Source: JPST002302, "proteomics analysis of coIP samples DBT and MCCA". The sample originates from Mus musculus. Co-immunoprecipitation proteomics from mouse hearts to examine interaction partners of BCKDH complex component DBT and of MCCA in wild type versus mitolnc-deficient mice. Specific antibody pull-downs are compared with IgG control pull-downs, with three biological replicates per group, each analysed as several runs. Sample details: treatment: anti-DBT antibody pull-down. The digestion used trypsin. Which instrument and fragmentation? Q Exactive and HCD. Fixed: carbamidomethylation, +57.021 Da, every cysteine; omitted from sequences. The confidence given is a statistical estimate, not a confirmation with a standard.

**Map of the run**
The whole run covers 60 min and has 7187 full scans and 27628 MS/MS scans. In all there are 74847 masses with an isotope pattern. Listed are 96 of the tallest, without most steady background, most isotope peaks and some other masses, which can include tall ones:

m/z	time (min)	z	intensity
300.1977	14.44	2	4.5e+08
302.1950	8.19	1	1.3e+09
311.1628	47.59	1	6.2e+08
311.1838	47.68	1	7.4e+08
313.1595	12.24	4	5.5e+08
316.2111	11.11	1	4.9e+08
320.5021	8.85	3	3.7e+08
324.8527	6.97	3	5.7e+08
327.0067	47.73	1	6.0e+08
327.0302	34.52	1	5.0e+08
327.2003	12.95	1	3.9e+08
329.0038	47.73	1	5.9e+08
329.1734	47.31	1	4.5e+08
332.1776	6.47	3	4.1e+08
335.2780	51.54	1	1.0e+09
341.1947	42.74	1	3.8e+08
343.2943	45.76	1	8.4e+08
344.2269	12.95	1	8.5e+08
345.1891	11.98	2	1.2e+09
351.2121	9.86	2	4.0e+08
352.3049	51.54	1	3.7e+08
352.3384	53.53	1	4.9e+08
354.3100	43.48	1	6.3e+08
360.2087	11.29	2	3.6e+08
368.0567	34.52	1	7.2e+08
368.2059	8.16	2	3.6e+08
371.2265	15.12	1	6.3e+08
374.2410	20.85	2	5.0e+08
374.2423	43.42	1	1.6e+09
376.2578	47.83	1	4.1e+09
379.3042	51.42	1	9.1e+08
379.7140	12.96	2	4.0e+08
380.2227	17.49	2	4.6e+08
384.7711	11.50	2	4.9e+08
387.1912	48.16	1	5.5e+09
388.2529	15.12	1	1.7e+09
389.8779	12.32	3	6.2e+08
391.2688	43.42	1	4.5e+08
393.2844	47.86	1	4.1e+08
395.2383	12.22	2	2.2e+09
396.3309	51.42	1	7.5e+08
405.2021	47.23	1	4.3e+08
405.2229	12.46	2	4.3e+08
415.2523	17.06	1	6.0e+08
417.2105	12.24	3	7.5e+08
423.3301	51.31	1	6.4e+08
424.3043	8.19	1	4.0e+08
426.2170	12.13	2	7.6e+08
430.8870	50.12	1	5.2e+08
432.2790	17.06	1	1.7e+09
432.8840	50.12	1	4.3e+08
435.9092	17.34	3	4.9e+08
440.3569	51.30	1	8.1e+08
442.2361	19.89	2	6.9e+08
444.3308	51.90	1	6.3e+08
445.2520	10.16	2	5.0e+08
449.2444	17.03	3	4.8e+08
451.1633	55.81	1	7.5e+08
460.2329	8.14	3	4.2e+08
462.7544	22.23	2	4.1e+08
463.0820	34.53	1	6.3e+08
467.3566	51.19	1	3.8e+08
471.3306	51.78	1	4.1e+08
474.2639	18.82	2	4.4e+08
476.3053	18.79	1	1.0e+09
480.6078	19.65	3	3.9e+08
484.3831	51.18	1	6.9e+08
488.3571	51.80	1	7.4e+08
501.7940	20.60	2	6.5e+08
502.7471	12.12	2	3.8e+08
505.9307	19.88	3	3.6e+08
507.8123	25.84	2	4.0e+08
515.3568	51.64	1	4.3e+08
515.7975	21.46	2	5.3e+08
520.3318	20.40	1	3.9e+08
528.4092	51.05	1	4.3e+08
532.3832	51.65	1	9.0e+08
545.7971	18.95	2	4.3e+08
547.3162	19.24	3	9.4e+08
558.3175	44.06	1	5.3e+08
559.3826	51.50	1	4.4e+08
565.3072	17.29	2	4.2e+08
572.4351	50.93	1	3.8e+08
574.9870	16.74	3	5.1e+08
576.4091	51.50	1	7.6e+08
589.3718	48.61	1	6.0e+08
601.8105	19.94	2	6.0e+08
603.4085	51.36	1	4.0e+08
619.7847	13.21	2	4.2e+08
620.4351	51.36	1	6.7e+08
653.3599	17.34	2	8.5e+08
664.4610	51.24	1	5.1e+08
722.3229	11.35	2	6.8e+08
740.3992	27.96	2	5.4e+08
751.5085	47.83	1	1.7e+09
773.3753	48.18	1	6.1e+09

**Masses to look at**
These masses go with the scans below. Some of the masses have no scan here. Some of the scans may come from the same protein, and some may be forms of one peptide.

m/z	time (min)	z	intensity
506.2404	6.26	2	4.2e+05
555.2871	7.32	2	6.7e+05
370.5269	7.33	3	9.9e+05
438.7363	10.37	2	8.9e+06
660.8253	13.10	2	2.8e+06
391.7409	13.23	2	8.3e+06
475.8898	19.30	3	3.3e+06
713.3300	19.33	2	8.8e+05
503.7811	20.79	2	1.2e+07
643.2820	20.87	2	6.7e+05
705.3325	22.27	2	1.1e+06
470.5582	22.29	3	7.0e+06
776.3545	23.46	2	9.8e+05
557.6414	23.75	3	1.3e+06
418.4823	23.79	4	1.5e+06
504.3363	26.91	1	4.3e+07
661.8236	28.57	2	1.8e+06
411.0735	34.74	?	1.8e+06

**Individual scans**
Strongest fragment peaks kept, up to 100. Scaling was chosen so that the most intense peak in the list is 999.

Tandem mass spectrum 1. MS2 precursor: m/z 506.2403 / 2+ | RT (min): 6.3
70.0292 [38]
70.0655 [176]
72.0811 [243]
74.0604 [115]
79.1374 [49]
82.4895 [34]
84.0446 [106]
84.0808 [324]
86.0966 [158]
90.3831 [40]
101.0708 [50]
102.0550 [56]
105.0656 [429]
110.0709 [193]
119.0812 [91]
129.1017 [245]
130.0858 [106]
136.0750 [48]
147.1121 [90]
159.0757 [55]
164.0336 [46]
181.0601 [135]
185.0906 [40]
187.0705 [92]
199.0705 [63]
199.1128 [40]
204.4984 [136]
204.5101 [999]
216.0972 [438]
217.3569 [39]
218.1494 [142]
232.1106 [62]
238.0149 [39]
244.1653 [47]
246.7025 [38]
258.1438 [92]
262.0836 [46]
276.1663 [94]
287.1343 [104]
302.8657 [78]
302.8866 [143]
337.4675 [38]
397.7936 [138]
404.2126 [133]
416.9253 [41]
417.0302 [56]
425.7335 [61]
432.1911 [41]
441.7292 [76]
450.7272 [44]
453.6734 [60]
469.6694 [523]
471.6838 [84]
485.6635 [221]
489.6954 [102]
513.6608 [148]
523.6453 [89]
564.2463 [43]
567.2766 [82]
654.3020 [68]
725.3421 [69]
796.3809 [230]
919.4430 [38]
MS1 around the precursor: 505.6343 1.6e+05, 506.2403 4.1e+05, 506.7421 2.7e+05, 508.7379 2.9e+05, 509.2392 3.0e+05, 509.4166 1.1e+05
Marked peaks: 147.1121: y1 +K; 218.1494: y2 +A; 404.2126: y4 +GE; 567.2766: y5 +Y; 654.3020: y6 +S; 725.3421: y7 +A; 796.3809: y8 +A; 216.0972: b2 +SQ; 287.1343: b3 +A; 129.1017: y1-H2O; 130.0858: y1-NH3; 199.0705: b2-NH3; 84.0446: immonium E-H2O; 84.0808: immonium K-NH3; 101.0708: immonium Q; 102.0550: immonium E; 136.0750: immonium Y
Interpretation: SQAASYGEAK
ID confidence: 99%
Source protein: Myomesin 2 (Myom2, Q14BI5)

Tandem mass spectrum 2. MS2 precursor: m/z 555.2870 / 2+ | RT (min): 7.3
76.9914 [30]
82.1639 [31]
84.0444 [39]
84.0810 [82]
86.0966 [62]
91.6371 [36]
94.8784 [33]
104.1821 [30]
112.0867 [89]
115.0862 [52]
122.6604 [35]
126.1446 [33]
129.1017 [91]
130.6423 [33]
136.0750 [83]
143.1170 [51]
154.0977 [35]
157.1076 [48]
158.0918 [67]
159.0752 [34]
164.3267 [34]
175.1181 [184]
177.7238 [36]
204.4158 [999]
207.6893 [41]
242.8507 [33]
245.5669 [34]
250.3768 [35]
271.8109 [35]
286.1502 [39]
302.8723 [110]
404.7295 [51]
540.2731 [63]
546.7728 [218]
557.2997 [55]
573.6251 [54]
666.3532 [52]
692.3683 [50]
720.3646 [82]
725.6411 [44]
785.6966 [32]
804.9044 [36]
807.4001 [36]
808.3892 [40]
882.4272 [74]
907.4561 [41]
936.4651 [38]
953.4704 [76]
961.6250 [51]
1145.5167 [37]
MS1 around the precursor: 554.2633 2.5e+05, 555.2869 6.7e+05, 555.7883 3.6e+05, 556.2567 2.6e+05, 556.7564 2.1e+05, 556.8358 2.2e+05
Marked peaks: 175.1181: y1 +R; 666.3532: y5; 882.4272: y7 +SE; 953.4704: y8 +A; 557.2997: b5; 720.3646: b6 +Y; 807.4001: b7 +S; 157.1076: y1-H2O; 158.0918: y1-NH3; 286.1502: y2-NH3; 540.2731: b5-NH3; 692.3683: a6; 546.7728: p-NH3++; 84.0444: immonium E-H2O; 86.0966: immonium L/I; 112.0867: immonium R-NH3; 136.0750: immonium Y
Interpretation: RASEIYSQR
ID confidence: 99%
Source protein: Nebulette (Nebl, B7ZCI2)

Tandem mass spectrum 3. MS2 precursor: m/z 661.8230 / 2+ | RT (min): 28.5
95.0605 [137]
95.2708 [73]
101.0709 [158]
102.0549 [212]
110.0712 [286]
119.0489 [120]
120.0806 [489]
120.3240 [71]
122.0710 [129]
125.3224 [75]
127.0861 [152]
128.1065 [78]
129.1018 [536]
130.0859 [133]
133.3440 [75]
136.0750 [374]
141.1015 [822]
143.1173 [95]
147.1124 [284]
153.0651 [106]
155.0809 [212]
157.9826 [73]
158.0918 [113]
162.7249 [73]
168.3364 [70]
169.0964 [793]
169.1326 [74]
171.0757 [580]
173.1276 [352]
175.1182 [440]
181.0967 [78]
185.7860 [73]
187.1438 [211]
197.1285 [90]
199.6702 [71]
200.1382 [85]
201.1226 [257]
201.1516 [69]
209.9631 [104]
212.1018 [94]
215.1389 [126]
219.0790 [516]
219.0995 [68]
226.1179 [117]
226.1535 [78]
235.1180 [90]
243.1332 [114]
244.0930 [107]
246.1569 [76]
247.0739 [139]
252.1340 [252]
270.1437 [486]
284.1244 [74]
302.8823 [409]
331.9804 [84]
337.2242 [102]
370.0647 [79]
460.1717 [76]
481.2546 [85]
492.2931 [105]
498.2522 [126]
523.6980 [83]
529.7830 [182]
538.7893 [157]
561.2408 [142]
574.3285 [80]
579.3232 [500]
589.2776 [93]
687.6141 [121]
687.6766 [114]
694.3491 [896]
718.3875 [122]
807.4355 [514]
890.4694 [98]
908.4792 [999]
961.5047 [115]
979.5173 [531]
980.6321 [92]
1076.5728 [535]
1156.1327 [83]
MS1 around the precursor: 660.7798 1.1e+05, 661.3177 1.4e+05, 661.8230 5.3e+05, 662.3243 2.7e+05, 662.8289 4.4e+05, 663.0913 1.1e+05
Marked peaks: 175.1182: y1 +R; 246.1569: y2 +A; 492.2931: y4 +VF; 579.3232: y5 +S; 694.3491: y6 +D; 807.4355: y7 +I; 908.4792: y8 +T; 979.5173: y9 +A; 1076.5728: y10 +P; 538.7893: y10++; 247.0739: b2 +DM; 158.0918: y1-NH3; 890.4694: y8-H2O; 961.5047: y9-H2O; 481.2546: y9-H2O++; 529.7830: y10-H2O++; 219.0790: a2; 252.1340: int(PAT-H2O); 270.1437: int(PAT); 498.2522: int(PATID); 120.0806: immonium F
Interpretation: DMPATIDSVFAR
ID confidence: 99%
Source protein: Nebulette (Nebl, B7ZCI2)

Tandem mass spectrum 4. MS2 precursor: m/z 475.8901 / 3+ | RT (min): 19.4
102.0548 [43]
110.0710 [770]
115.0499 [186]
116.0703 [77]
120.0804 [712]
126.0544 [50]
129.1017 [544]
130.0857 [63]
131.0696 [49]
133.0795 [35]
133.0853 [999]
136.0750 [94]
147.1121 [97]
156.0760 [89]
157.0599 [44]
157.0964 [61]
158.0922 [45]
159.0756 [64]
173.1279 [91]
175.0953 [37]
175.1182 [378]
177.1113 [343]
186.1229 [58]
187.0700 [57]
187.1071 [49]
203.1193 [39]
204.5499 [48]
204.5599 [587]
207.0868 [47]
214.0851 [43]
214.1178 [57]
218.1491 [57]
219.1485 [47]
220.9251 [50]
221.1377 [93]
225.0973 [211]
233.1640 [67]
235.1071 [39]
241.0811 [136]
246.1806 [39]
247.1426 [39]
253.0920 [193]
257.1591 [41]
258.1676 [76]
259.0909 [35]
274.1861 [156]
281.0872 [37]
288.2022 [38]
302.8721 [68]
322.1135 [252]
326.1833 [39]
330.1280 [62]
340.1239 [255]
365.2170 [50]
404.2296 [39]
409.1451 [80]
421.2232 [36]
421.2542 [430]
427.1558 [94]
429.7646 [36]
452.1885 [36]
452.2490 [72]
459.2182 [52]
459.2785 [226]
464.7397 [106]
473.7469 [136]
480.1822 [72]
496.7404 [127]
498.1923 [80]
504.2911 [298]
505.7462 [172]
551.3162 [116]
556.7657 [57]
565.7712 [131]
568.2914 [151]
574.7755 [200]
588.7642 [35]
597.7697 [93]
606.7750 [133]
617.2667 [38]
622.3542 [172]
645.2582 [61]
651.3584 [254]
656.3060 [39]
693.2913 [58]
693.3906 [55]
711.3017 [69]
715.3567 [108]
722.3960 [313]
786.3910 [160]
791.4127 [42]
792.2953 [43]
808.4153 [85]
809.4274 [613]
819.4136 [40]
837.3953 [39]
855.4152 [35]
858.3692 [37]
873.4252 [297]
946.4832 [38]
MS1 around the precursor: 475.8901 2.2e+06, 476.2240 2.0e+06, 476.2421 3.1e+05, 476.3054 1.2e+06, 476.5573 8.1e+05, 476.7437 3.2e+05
Marked peaks: 175.1182: y1 +R; 274.1861: y2 +V; 421.2542: y3 +F; 568.2914: y4 +M(ox); 715.3567: y5 +F; 786.3910: y6 +A; 873.4252: y7 +S; 505.7462: y8++ +H; 606.7750: y10++ +SD; 656.3060: y11++ +V; 115.0499: b2 +GG; 214.1178: b3 +V; 711.3017: b8; 858.3692: b9 +F; 158.0922: y1-NH3; 257.1591: y2-NH3; 404.2296: y3-NH3; 504.2911: y4-CH4SO; 651.3584: y5-CH4SO; 722.3960: y6-CH4SO; 809.4274: y7-CH4SO; 855.4152: y7-H2O; 946.4832: y8-CH4SO; 473.7469: y8-CH4SO++; 496.7404: y8-H2O++; 574.7755: y10-CH4SO++; 597.7697: y10-H2O++; 693.2913: b8-H2O; 617.2667: b12-H2O++; 186.1229: a3; 322.1135: int(SDH-H2O); 340.1239: int(SDH); 427.1558: int(SDHS); 110.0710: immonium H; 120.0804: immonium F
Interpretation: GGVSDHSAFM(ox)FVR
ID confidence: 99%
Source protein: Myomesin 2 (Myom2, Q14BI5)

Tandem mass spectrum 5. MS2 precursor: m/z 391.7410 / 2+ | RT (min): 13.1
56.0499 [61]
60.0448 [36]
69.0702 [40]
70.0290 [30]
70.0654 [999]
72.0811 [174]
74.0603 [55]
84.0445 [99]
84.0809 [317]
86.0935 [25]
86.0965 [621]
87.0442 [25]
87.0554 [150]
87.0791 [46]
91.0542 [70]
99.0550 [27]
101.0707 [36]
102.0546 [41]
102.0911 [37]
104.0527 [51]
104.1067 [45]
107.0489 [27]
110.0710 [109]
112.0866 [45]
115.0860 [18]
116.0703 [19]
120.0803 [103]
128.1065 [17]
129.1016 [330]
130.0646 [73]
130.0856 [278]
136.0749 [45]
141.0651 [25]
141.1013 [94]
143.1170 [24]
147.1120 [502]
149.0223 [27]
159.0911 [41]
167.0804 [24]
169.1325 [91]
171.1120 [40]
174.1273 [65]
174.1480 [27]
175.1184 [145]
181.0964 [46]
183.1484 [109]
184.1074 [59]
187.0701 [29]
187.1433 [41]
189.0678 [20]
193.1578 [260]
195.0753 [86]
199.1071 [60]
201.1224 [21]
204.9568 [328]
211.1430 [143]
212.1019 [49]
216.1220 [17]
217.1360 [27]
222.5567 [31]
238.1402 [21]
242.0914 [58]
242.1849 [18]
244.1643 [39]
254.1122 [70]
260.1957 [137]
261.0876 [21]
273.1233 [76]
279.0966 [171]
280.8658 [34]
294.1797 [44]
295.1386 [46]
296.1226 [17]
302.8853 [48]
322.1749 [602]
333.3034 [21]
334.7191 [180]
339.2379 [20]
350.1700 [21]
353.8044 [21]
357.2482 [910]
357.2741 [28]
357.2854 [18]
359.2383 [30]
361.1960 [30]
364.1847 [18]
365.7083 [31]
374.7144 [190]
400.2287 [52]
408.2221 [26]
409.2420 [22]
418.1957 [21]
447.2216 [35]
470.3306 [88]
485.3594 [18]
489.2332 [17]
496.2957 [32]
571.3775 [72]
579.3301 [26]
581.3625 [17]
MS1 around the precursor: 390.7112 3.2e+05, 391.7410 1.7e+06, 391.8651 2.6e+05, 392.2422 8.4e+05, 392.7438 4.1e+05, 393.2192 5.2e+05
Marked peaks: 147.1120: y1 +K; 260.1957: y2 +L; 357.2482: y3 +P; 470.3306: y4 +I; 571.3775: y5 +T; 334.7191: y6++ +P; 212.1019: b2 +NP; 129.1016: y1-H2O; 130.0856: y1-NH3; 242.1849: y2-H2O; 339.2379: y3-H2O; 195.0753: b2-NH3; 295.1386: b3-H2O; 296.1226: b3-NH3; 408.2221: b4-H2O; 87.0554: a1; 184.1074: a2; 171.1120: int(PT-CO); 181.0964: int(PT-H2O); 183.1484: int(IP-CO); 199.1071: int(PT); 211.1430: int(IP); 409.2420: int(PTIP); 70.0654: immonium P; 74.0603: immonium T; 84.0809: immonium K-NH3; 86.0965: immonium L/I
Interpretation: NPTIPLK
ID confidence: 99%
Source protein: Myomesin 2 (Myom2, Q14BI5)

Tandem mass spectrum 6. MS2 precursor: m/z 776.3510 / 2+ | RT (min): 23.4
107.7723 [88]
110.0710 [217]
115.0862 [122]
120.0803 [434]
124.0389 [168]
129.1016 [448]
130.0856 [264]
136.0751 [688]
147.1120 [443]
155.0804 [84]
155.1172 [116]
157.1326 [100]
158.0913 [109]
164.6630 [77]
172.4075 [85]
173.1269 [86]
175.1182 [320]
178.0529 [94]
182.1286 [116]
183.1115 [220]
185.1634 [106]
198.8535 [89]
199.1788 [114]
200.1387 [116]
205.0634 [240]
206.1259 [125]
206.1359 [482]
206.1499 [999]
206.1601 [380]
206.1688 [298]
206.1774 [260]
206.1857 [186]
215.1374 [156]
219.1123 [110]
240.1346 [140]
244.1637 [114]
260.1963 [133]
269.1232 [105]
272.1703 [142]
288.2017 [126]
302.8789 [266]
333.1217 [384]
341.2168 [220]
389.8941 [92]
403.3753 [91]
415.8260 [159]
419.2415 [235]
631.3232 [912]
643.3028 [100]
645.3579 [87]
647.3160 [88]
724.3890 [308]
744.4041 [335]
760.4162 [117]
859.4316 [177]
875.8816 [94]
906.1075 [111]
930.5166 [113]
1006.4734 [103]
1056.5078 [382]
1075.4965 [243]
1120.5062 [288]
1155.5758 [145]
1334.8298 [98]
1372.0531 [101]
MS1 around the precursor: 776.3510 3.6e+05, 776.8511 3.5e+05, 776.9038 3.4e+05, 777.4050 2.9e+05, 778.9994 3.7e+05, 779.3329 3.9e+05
Marked peaks: 175.1182: y1 +R; 288.2017: y2 +L; 419.2415: y3 +M; 631.3232: y5 +PD; 744.4041: y6 +I; 859.4316: y7 +D; 1006.4734: y8 +M(ox); 1120.5062: y9 +N; 205.0634: b2 +GM(ox); 333.1217: b3 +Q; 158.0913: y1-NH3; 1056.5078: y9-CH4SO; 1155.5758: y10-CH4SO; 269.1232: b3-CH4SO
Interpretation: GM(ox)QVNM(ox)DIPDMLR
ID confidence: 99%
Source protein: Nebulette (Nebl, B7ZCI2)

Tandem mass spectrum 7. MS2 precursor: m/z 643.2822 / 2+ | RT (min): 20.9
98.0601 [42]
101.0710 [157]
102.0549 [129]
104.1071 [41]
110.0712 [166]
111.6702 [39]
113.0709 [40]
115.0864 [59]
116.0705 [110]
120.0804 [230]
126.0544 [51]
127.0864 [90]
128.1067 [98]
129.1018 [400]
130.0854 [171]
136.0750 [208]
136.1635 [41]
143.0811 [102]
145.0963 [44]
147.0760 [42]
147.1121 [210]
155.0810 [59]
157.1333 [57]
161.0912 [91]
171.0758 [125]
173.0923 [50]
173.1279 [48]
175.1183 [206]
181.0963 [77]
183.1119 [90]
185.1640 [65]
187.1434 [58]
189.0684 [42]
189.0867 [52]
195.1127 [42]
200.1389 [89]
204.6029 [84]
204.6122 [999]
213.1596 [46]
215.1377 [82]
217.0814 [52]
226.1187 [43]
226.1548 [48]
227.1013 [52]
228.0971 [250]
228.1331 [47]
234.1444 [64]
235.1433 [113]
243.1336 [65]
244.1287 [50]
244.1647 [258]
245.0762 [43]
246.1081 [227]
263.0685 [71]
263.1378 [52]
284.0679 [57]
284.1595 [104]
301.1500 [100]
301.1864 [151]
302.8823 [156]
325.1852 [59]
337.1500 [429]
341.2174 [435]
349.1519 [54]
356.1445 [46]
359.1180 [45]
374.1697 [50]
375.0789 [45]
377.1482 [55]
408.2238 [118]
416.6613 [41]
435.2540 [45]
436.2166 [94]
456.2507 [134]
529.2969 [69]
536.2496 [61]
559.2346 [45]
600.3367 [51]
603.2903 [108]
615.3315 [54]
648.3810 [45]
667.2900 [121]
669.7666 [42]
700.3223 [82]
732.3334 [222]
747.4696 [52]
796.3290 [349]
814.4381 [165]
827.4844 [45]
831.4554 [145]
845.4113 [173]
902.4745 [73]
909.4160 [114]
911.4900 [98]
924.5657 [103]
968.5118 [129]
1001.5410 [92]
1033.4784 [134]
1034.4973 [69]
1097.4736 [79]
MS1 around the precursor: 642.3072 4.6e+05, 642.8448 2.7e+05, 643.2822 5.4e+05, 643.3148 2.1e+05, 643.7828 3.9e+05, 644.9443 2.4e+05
Marked peaks: 175.1183: y1 +R; 536.2496: y4 +VM(ox)D; 667.2900: y5 +M; 796.3290: y6 +E; 909.4160: y7 +I; 1097.4736: y9 +GM; 189.0867: b2 +ST; 246.1081: b3 +G; 377.1482: b4 +M; 603.2903: y5-CH4SO; 732.3334: y6-CH4SO; 845.4113: y7-CH4SO; 1033.4784: y9-CH4SO; 171.0758: b2-H2O; 228.0971: b3-H2O; 161.0912: a2; 349.1519: a4; 102.0549: immonium E
Interpretation: STGMIEMVM(ox)DR
ID confidence: 95%
Alternative assignments: STGMIEM(ox)VMDR (5%)
The doubt is over which residue is modified.
Source protein: Myomesin 2 (Myom2, Q14BI5)

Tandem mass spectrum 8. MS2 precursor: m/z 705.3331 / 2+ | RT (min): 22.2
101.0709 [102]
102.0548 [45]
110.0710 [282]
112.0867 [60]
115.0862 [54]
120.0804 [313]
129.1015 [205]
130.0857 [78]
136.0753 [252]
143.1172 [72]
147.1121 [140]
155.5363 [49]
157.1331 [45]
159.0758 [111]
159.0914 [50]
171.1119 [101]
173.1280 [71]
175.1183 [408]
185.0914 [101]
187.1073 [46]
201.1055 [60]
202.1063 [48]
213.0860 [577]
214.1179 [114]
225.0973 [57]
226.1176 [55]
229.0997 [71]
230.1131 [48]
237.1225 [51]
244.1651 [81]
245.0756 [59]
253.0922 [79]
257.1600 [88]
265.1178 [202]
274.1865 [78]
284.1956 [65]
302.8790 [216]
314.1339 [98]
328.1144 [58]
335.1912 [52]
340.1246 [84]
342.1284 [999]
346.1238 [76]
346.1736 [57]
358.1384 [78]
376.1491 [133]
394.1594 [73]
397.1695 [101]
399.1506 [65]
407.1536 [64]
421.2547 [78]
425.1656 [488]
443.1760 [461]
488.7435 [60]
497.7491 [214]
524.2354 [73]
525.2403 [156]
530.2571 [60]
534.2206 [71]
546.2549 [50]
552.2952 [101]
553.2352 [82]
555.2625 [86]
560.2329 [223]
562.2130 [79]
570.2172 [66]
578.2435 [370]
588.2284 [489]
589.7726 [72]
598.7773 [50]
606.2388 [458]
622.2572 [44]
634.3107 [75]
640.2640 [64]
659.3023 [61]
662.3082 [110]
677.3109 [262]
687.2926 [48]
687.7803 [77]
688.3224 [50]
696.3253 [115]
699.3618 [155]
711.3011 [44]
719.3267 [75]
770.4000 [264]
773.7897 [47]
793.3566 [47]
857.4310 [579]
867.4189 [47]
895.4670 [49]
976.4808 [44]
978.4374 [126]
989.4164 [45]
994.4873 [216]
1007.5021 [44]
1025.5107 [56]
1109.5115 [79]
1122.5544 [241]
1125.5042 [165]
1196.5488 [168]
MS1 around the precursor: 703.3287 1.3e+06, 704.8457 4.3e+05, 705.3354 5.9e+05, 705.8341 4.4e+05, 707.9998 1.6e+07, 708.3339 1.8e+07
Relative to scan 4, this peptide measures about 16.00 Da lighter. Recurring here: that scan's b3, b8, y1, y2 and y3. Shifted by that mass, divided by the ion's charge: scan 4's y4 to 552.2952, y5 to 699.3618, y6 to 770.4000, y7 to 857.4310, y8++ to 497.7491.
Marked peaks: 175.1183: y1 +R; 274.1865: y2 +V; 421.2547: y3 +F; 552.2952: y4 +M; 699.3618: y5 +F; 770.4000: y6 +A; 857.4310: y7 +S; 994.4873: y8 +H; 497.7491: y8++; 1109.5115: y9 +D; 555.2625: y9++; 1196.5488: y10 +S; 598.7773: y10++; 214.1179: b3 +GGV; 553.2352: b6 +SDH; 640.2640: b7 +S; 711.3011: b8 +A; 989.4164: b10 +FM; 257.1600: y2-NH3; 976.4808: y8-H2O; 488.7435: y8-H2O++; 546.2549: y9-H2O++; 589.7726: y10-H2O++; 622.2572: b7-H2O; 525.2403: a6; 696.3253: p-H2O++; 340.1246: int(SDH); 110.0710: immonium H; 112.0867: immonium R-NH3; 120.0804: immonium F
Interpretation: GGVSDHSAFMFVR
ID confidence: 99%
Source protein: Myomesin 2 (Myom2, Q14BI5)
Apparently also in the isolation window: IGIFGQDEDVTSK (2+, m/z 704.85): 147.1121: y1; 171.1119: b2; 284.1956: b3; 335.1912: y3; 793.3566: y7; 978.4374: y9; 1125.5042: y10

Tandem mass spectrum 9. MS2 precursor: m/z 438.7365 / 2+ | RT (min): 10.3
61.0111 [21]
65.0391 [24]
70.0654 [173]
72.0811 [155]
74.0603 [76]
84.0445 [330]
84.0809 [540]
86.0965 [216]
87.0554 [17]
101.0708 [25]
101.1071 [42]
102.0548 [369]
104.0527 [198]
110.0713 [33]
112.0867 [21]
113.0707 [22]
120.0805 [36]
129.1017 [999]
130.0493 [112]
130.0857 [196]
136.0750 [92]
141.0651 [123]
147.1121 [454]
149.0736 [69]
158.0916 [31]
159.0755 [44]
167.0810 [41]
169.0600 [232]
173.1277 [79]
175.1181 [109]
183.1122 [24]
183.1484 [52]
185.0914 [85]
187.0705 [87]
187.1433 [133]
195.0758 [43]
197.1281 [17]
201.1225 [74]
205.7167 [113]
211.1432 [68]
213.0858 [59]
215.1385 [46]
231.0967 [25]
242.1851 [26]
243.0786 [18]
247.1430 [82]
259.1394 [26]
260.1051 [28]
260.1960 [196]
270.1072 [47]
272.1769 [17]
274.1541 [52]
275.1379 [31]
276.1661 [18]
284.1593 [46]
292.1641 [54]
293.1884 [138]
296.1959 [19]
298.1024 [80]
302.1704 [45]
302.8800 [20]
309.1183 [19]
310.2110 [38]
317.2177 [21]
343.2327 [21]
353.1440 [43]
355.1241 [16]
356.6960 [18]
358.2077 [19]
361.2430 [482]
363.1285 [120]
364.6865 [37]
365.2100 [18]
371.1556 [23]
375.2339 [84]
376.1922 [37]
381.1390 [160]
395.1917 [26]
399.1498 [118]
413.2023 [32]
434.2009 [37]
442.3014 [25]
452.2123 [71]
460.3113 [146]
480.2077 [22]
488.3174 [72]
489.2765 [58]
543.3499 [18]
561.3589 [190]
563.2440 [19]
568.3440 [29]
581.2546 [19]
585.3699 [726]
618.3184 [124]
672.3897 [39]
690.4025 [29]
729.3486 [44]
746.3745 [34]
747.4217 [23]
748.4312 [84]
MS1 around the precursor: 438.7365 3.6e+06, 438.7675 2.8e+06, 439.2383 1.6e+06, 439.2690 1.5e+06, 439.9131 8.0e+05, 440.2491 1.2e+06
Marked peaks: 147.1121: y1 +K; 260.1960: y2 +L; 361.2430: y3 +T; 460.3113: y4 +V; 561.3589: y5 +T; 690.4025: y6 +E; 747.4217: y7 +G; 187.0705: b2 +EG; 129.1017: y1-H2O; 130.0857: y1-NH3; 242.1851: y2-H2O; 343.2327: y3-H2O; 442.3014: y4-H2O; 543.3499: y5-H2O; 272.1769: y5-H2O++; 672.3897: y6-H2O; 365.2100: y7-H2O++; 169.0600: b2-H2O; 298.1024: b3-H2O; 399.1498: b4-H2O; 102.0548: a1; 159.0755: a2; 284.1593: int(TVT-H2O); 302.1704: int(TVT); 72.0811: immonium V; 74.0603: immonium T; 84.0445: immonium E-H2O; 84.0809: immonium K-NH3; 86.0965: immonium L/I; 101.1071: immonium K
Interpretation: EGETVTLK
ID confidence: 99%
Source protein: Myomesin 2 (Myom2, Q14BI5)
Apparently also in the isolation window: KYPLVTR (2+, m/z 438.77): 175.1181: y1; 276.1661: y2; 292.1641: b2; 375.2339: y3; 488.3174: y4; 585.3699: y5; 748.4312: y6

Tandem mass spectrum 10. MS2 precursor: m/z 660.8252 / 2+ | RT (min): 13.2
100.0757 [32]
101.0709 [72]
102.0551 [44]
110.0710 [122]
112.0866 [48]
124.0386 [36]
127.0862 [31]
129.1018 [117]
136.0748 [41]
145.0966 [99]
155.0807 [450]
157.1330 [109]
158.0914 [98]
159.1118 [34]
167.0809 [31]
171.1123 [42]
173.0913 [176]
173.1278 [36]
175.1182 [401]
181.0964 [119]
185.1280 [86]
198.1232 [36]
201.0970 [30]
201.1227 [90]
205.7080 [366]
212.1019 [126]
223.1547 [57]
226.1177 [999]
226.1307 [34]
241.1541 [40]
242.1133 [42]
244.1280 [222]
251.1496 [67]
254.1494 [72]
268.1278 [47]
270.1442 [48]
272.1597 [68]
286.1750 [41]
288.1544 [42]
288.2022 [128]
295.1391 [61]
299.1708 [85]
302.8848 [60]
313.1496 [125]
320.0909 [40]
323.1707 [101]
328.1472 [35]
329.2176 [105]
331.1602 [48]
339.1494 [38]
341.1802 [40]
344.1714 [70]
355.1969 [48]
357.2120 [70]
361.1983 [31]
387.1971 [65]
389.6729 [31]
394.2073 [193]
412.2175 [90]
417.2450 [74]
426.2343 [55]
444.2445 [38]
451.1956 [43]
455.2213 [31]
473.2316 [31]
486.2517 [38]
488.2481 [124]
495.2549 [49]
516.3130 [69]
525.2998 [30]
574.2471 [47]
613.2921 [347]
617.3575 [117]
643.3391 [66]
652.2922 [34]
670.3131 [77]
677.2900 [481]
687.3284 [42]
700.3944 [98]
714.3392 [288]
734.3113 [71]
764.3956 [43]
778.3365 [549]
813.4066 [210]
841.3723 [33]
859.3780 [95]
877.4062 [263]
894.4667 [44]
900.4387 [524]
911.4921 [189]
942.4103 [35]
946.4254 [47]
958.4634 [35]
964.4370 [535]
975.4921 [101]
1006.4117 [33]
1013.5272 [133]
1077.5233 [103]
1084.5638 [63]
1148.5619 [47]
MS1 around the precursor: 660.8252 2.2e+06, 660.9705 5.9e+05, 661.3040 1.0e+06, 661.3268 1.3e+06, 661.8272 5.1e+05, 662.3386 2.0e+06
Marked peaks: 175.1182: y1 +R; 451.1956: y3 +M(ox)E; 677.2900: y5 +PE; 778.3365: y6 +T; 389.6729: y6++; 877.4062: y7 +V; 964.4370: y8 +S; 1077.5233: y9 +L; 1148.5619: y10 +A; 173.0913: b2 +AT; 244.1280: b3 +A; 357.2120: b4 +L; 444.2445: b5 +S; 158.0914: y1-NH3; 387.1971: y3-CH4SO; 613.2921: y5-CH4SO; 714.3392: y6-CH4SO; 813.4066: y7-CH4SO; 900.4387: y8-CH4SO; 946.4254: y8-H2O; 1013.5272: y9-CH4SO; 1084.5638: y10-CH4SO; 155.0807: b2-H2O; 226.1177: b3-H2O; 426.2343: b5-H2O; 525.2998: b6-H2O; 145.0966: a2; 329.2176: a4; 157.1330: int(AL-CO); 173.1278: int(LS-CO); 185.1280: int(AL); 201.1227: int(LS); 254.1494: int(ALS-H2O); 270.1442: int(SVT-H2O); 272.1597: int(ALS); 286.1750: int(TAL); 288.1544: int(SVT); 328.1472: int(TPE); 102.0551: immonium E; 112.0866: immonium R-NH3
Interpretation: ATALSVTPEM(ox)ER
ID confidence: 99%
Source protein: Nebulette (Nebl, B7ZCI2)
Apparently also in the isolation window: KDENSINGM(ox)PNM(ox)TVELR (3+, m/z 660.64): 288.2022: y2; 417.2450: y3; 516.3130: y4; 574.2471: b5; 617.3575: y5; 687.3284: b6; 764.3956: y6; 975.4921: y8

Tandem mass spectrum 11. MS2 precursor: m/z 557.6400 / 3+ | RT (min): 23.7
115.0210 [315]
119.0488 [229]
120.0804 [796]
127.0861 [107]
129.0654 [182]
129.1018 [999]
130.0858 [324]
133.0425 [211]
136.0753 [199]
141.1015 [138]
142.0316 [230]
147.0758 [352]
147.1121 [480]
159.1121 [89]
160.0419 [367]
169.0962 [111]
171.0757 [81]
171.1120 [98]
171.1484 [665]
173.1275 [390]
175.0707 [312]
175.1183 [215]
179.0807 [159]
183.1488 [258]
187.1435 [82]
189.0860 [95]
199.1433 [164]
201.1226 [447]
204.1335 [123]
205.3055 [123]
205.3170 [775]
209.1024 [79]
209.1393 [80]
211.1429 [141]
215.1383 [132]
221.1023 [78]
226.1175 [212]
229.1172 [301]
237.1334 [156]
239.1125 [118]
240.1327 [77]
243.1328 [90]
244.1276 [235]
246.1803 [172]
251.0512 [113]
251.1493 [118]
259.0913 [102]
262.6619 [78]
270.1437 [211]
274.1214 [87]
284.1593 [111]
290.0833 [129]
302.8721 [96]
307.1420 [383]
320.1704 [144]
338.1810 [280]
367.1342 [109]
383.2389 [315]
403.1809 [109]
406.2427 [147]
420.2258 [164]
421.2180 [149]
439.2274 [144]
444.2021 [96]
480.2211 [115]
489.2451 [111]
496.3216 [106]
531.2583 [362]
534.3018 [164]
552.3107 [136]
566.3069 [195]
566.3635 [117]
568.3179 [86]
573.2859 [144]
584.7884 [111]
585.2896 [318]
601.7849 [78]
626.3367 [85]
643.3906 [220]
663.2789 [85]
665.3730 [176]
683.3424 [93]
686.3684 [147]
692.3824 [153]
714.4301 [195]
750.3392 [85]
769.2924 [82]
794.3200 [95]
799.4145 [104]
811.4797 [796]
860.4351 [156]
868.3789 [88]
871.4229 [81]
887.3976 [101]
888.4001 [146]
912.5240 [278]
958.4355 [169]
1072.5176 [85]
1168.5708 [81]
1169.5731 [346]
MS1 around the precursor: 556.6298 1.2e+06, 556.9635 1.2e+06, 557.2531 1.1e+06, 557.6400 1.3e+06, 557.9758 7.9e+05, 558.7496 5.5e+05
Marked peaks: 147.1121: y1 +K; 246.1803: y2 +V; 383.2389: y3 +H; 496.3216: y4 +L; 643.3906: y5 +F; 714.4301: y6 +A; 811.4797: y7 +P; 406.2427: y7++; 912.5240: y8 +T; 692.3824: y12++; 175.0707: b2 +SS; 403.1809: b4 +LD; 860.4351: b8; 129.1018: y1-H2O; 130.0858: y1-NH3; 270.1437: b3-H2O; 147.0758: a2; 566.3069: int(PAFLH); 665.3730: int(PAFLHV); 120.0804: immonium F
Interpretation: SSLDLDKTPAFLHVK
ID confidence: 99%
Source protein: Nebulette (Nebl, B7ZCI2)

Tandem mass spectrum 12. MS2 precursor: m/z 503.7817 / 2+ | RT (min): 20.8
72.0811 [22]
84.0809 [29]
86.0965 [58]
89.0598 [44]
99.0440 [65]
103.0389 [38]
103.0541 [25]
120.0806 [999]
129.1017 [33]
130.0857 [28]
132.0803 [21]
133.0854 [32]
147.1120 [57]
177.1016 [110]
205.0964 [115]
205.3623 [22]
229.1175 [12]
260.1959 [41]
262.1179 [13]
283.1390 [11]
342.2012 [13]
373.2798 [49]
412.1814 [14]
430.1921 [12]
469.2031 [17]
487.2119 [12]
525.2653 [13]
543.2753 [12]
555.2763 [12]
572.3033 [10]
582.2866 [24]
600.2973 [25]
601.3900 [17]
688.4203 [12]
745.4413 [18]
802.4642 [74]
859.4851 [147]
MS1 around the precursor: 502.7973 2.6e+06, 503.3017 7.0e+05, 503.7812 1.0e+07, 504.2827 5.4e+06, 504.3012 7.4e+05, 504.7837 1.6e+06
Marked peaks: 147.1120: y1 +K; 260.1959: y2 +L; 373.2798: y3 +L; 601.3900: y5 +VE; 688.4203: y6 +S; 745.4413: y7 +G; 802.4642: y8 +G; 859.4851: y9 +G; 205.0964: b2 +FG; 262.1179: b3 +G; 129.1017: y1-H2O; 130.0857: y1-NH3; 177.1016: a2; 229.1175: int(VE); 342.2012: int(VEL); 72.0811: immonium V; 84.0809: immonium K-NH3; 86.0965: immonium L/I; 120.0806: immonium F
Interpretation: FGGGSVELLK
ID confidence: 99%
Source protein: Trifunctional enzyme subunit alpha, mitochondrial (Hadha, Q8BMS1)

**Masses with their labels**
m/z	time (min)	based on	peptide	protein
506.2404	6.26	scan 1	SQAASYGEAK	Myom2
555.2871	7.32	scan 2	RASEIYSQR	Nebl
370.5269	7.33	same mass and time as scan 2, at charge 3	RASEIYSQR	Nebl
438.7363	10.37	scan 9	EGETVTLK	Myom2
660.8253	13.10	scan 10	ATALSVTPEM(ox)ER	Nebl
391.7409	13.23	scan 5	NPTIPLK	Myom2
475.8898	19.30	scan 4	GGVSDHSAFM(ox)FVR	Myom2
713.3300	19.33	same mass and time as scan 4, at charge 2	GGVSDHSAFM(ox)FVR	Myom2
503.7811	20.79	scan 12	FGGGSVELLK	Hadha
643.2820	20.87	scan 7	STGMIEMVM(ox)DR (site uncertain)	Myom2
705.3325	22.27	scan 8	GGVSDHSAFMFVR	Myom2
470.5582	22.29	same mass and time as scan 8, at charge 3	GGVSDHSAFMFVR	Myom2
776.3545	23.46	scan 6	GM(ox)QVNM(ox)DIPDMLR	Nebl
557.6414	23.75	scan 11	SSLDLDKTPAFLHVK	Nebl
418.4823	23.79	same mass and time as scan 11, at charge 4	SSLDLDKTPAFLHVK	Nebl
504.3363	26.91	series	likely an ethoxylated polymer, one of a series with steps of C2H4O	-
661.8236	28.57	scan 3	DMPATIDSVFAR	Nebl
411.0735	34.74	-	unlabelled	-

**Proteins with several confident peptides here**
- Scans 1, 4, 5, 7, 8 and 9: 5 peptides of Myomesin 2 (Myom2, Q14BI5). These scans cover residues 91-100, 291-298, 361-373, 1013-1019 and 1069-1079 of its 1463 residues.
- Scans 2, 3, 6, 10 and 11: 5 peptides of Nebulette (Nebl, B7ZCI2). These scans cover residues 104-115, 387-401, 535-547, 550-558 and 726-737 of its 1014 residues.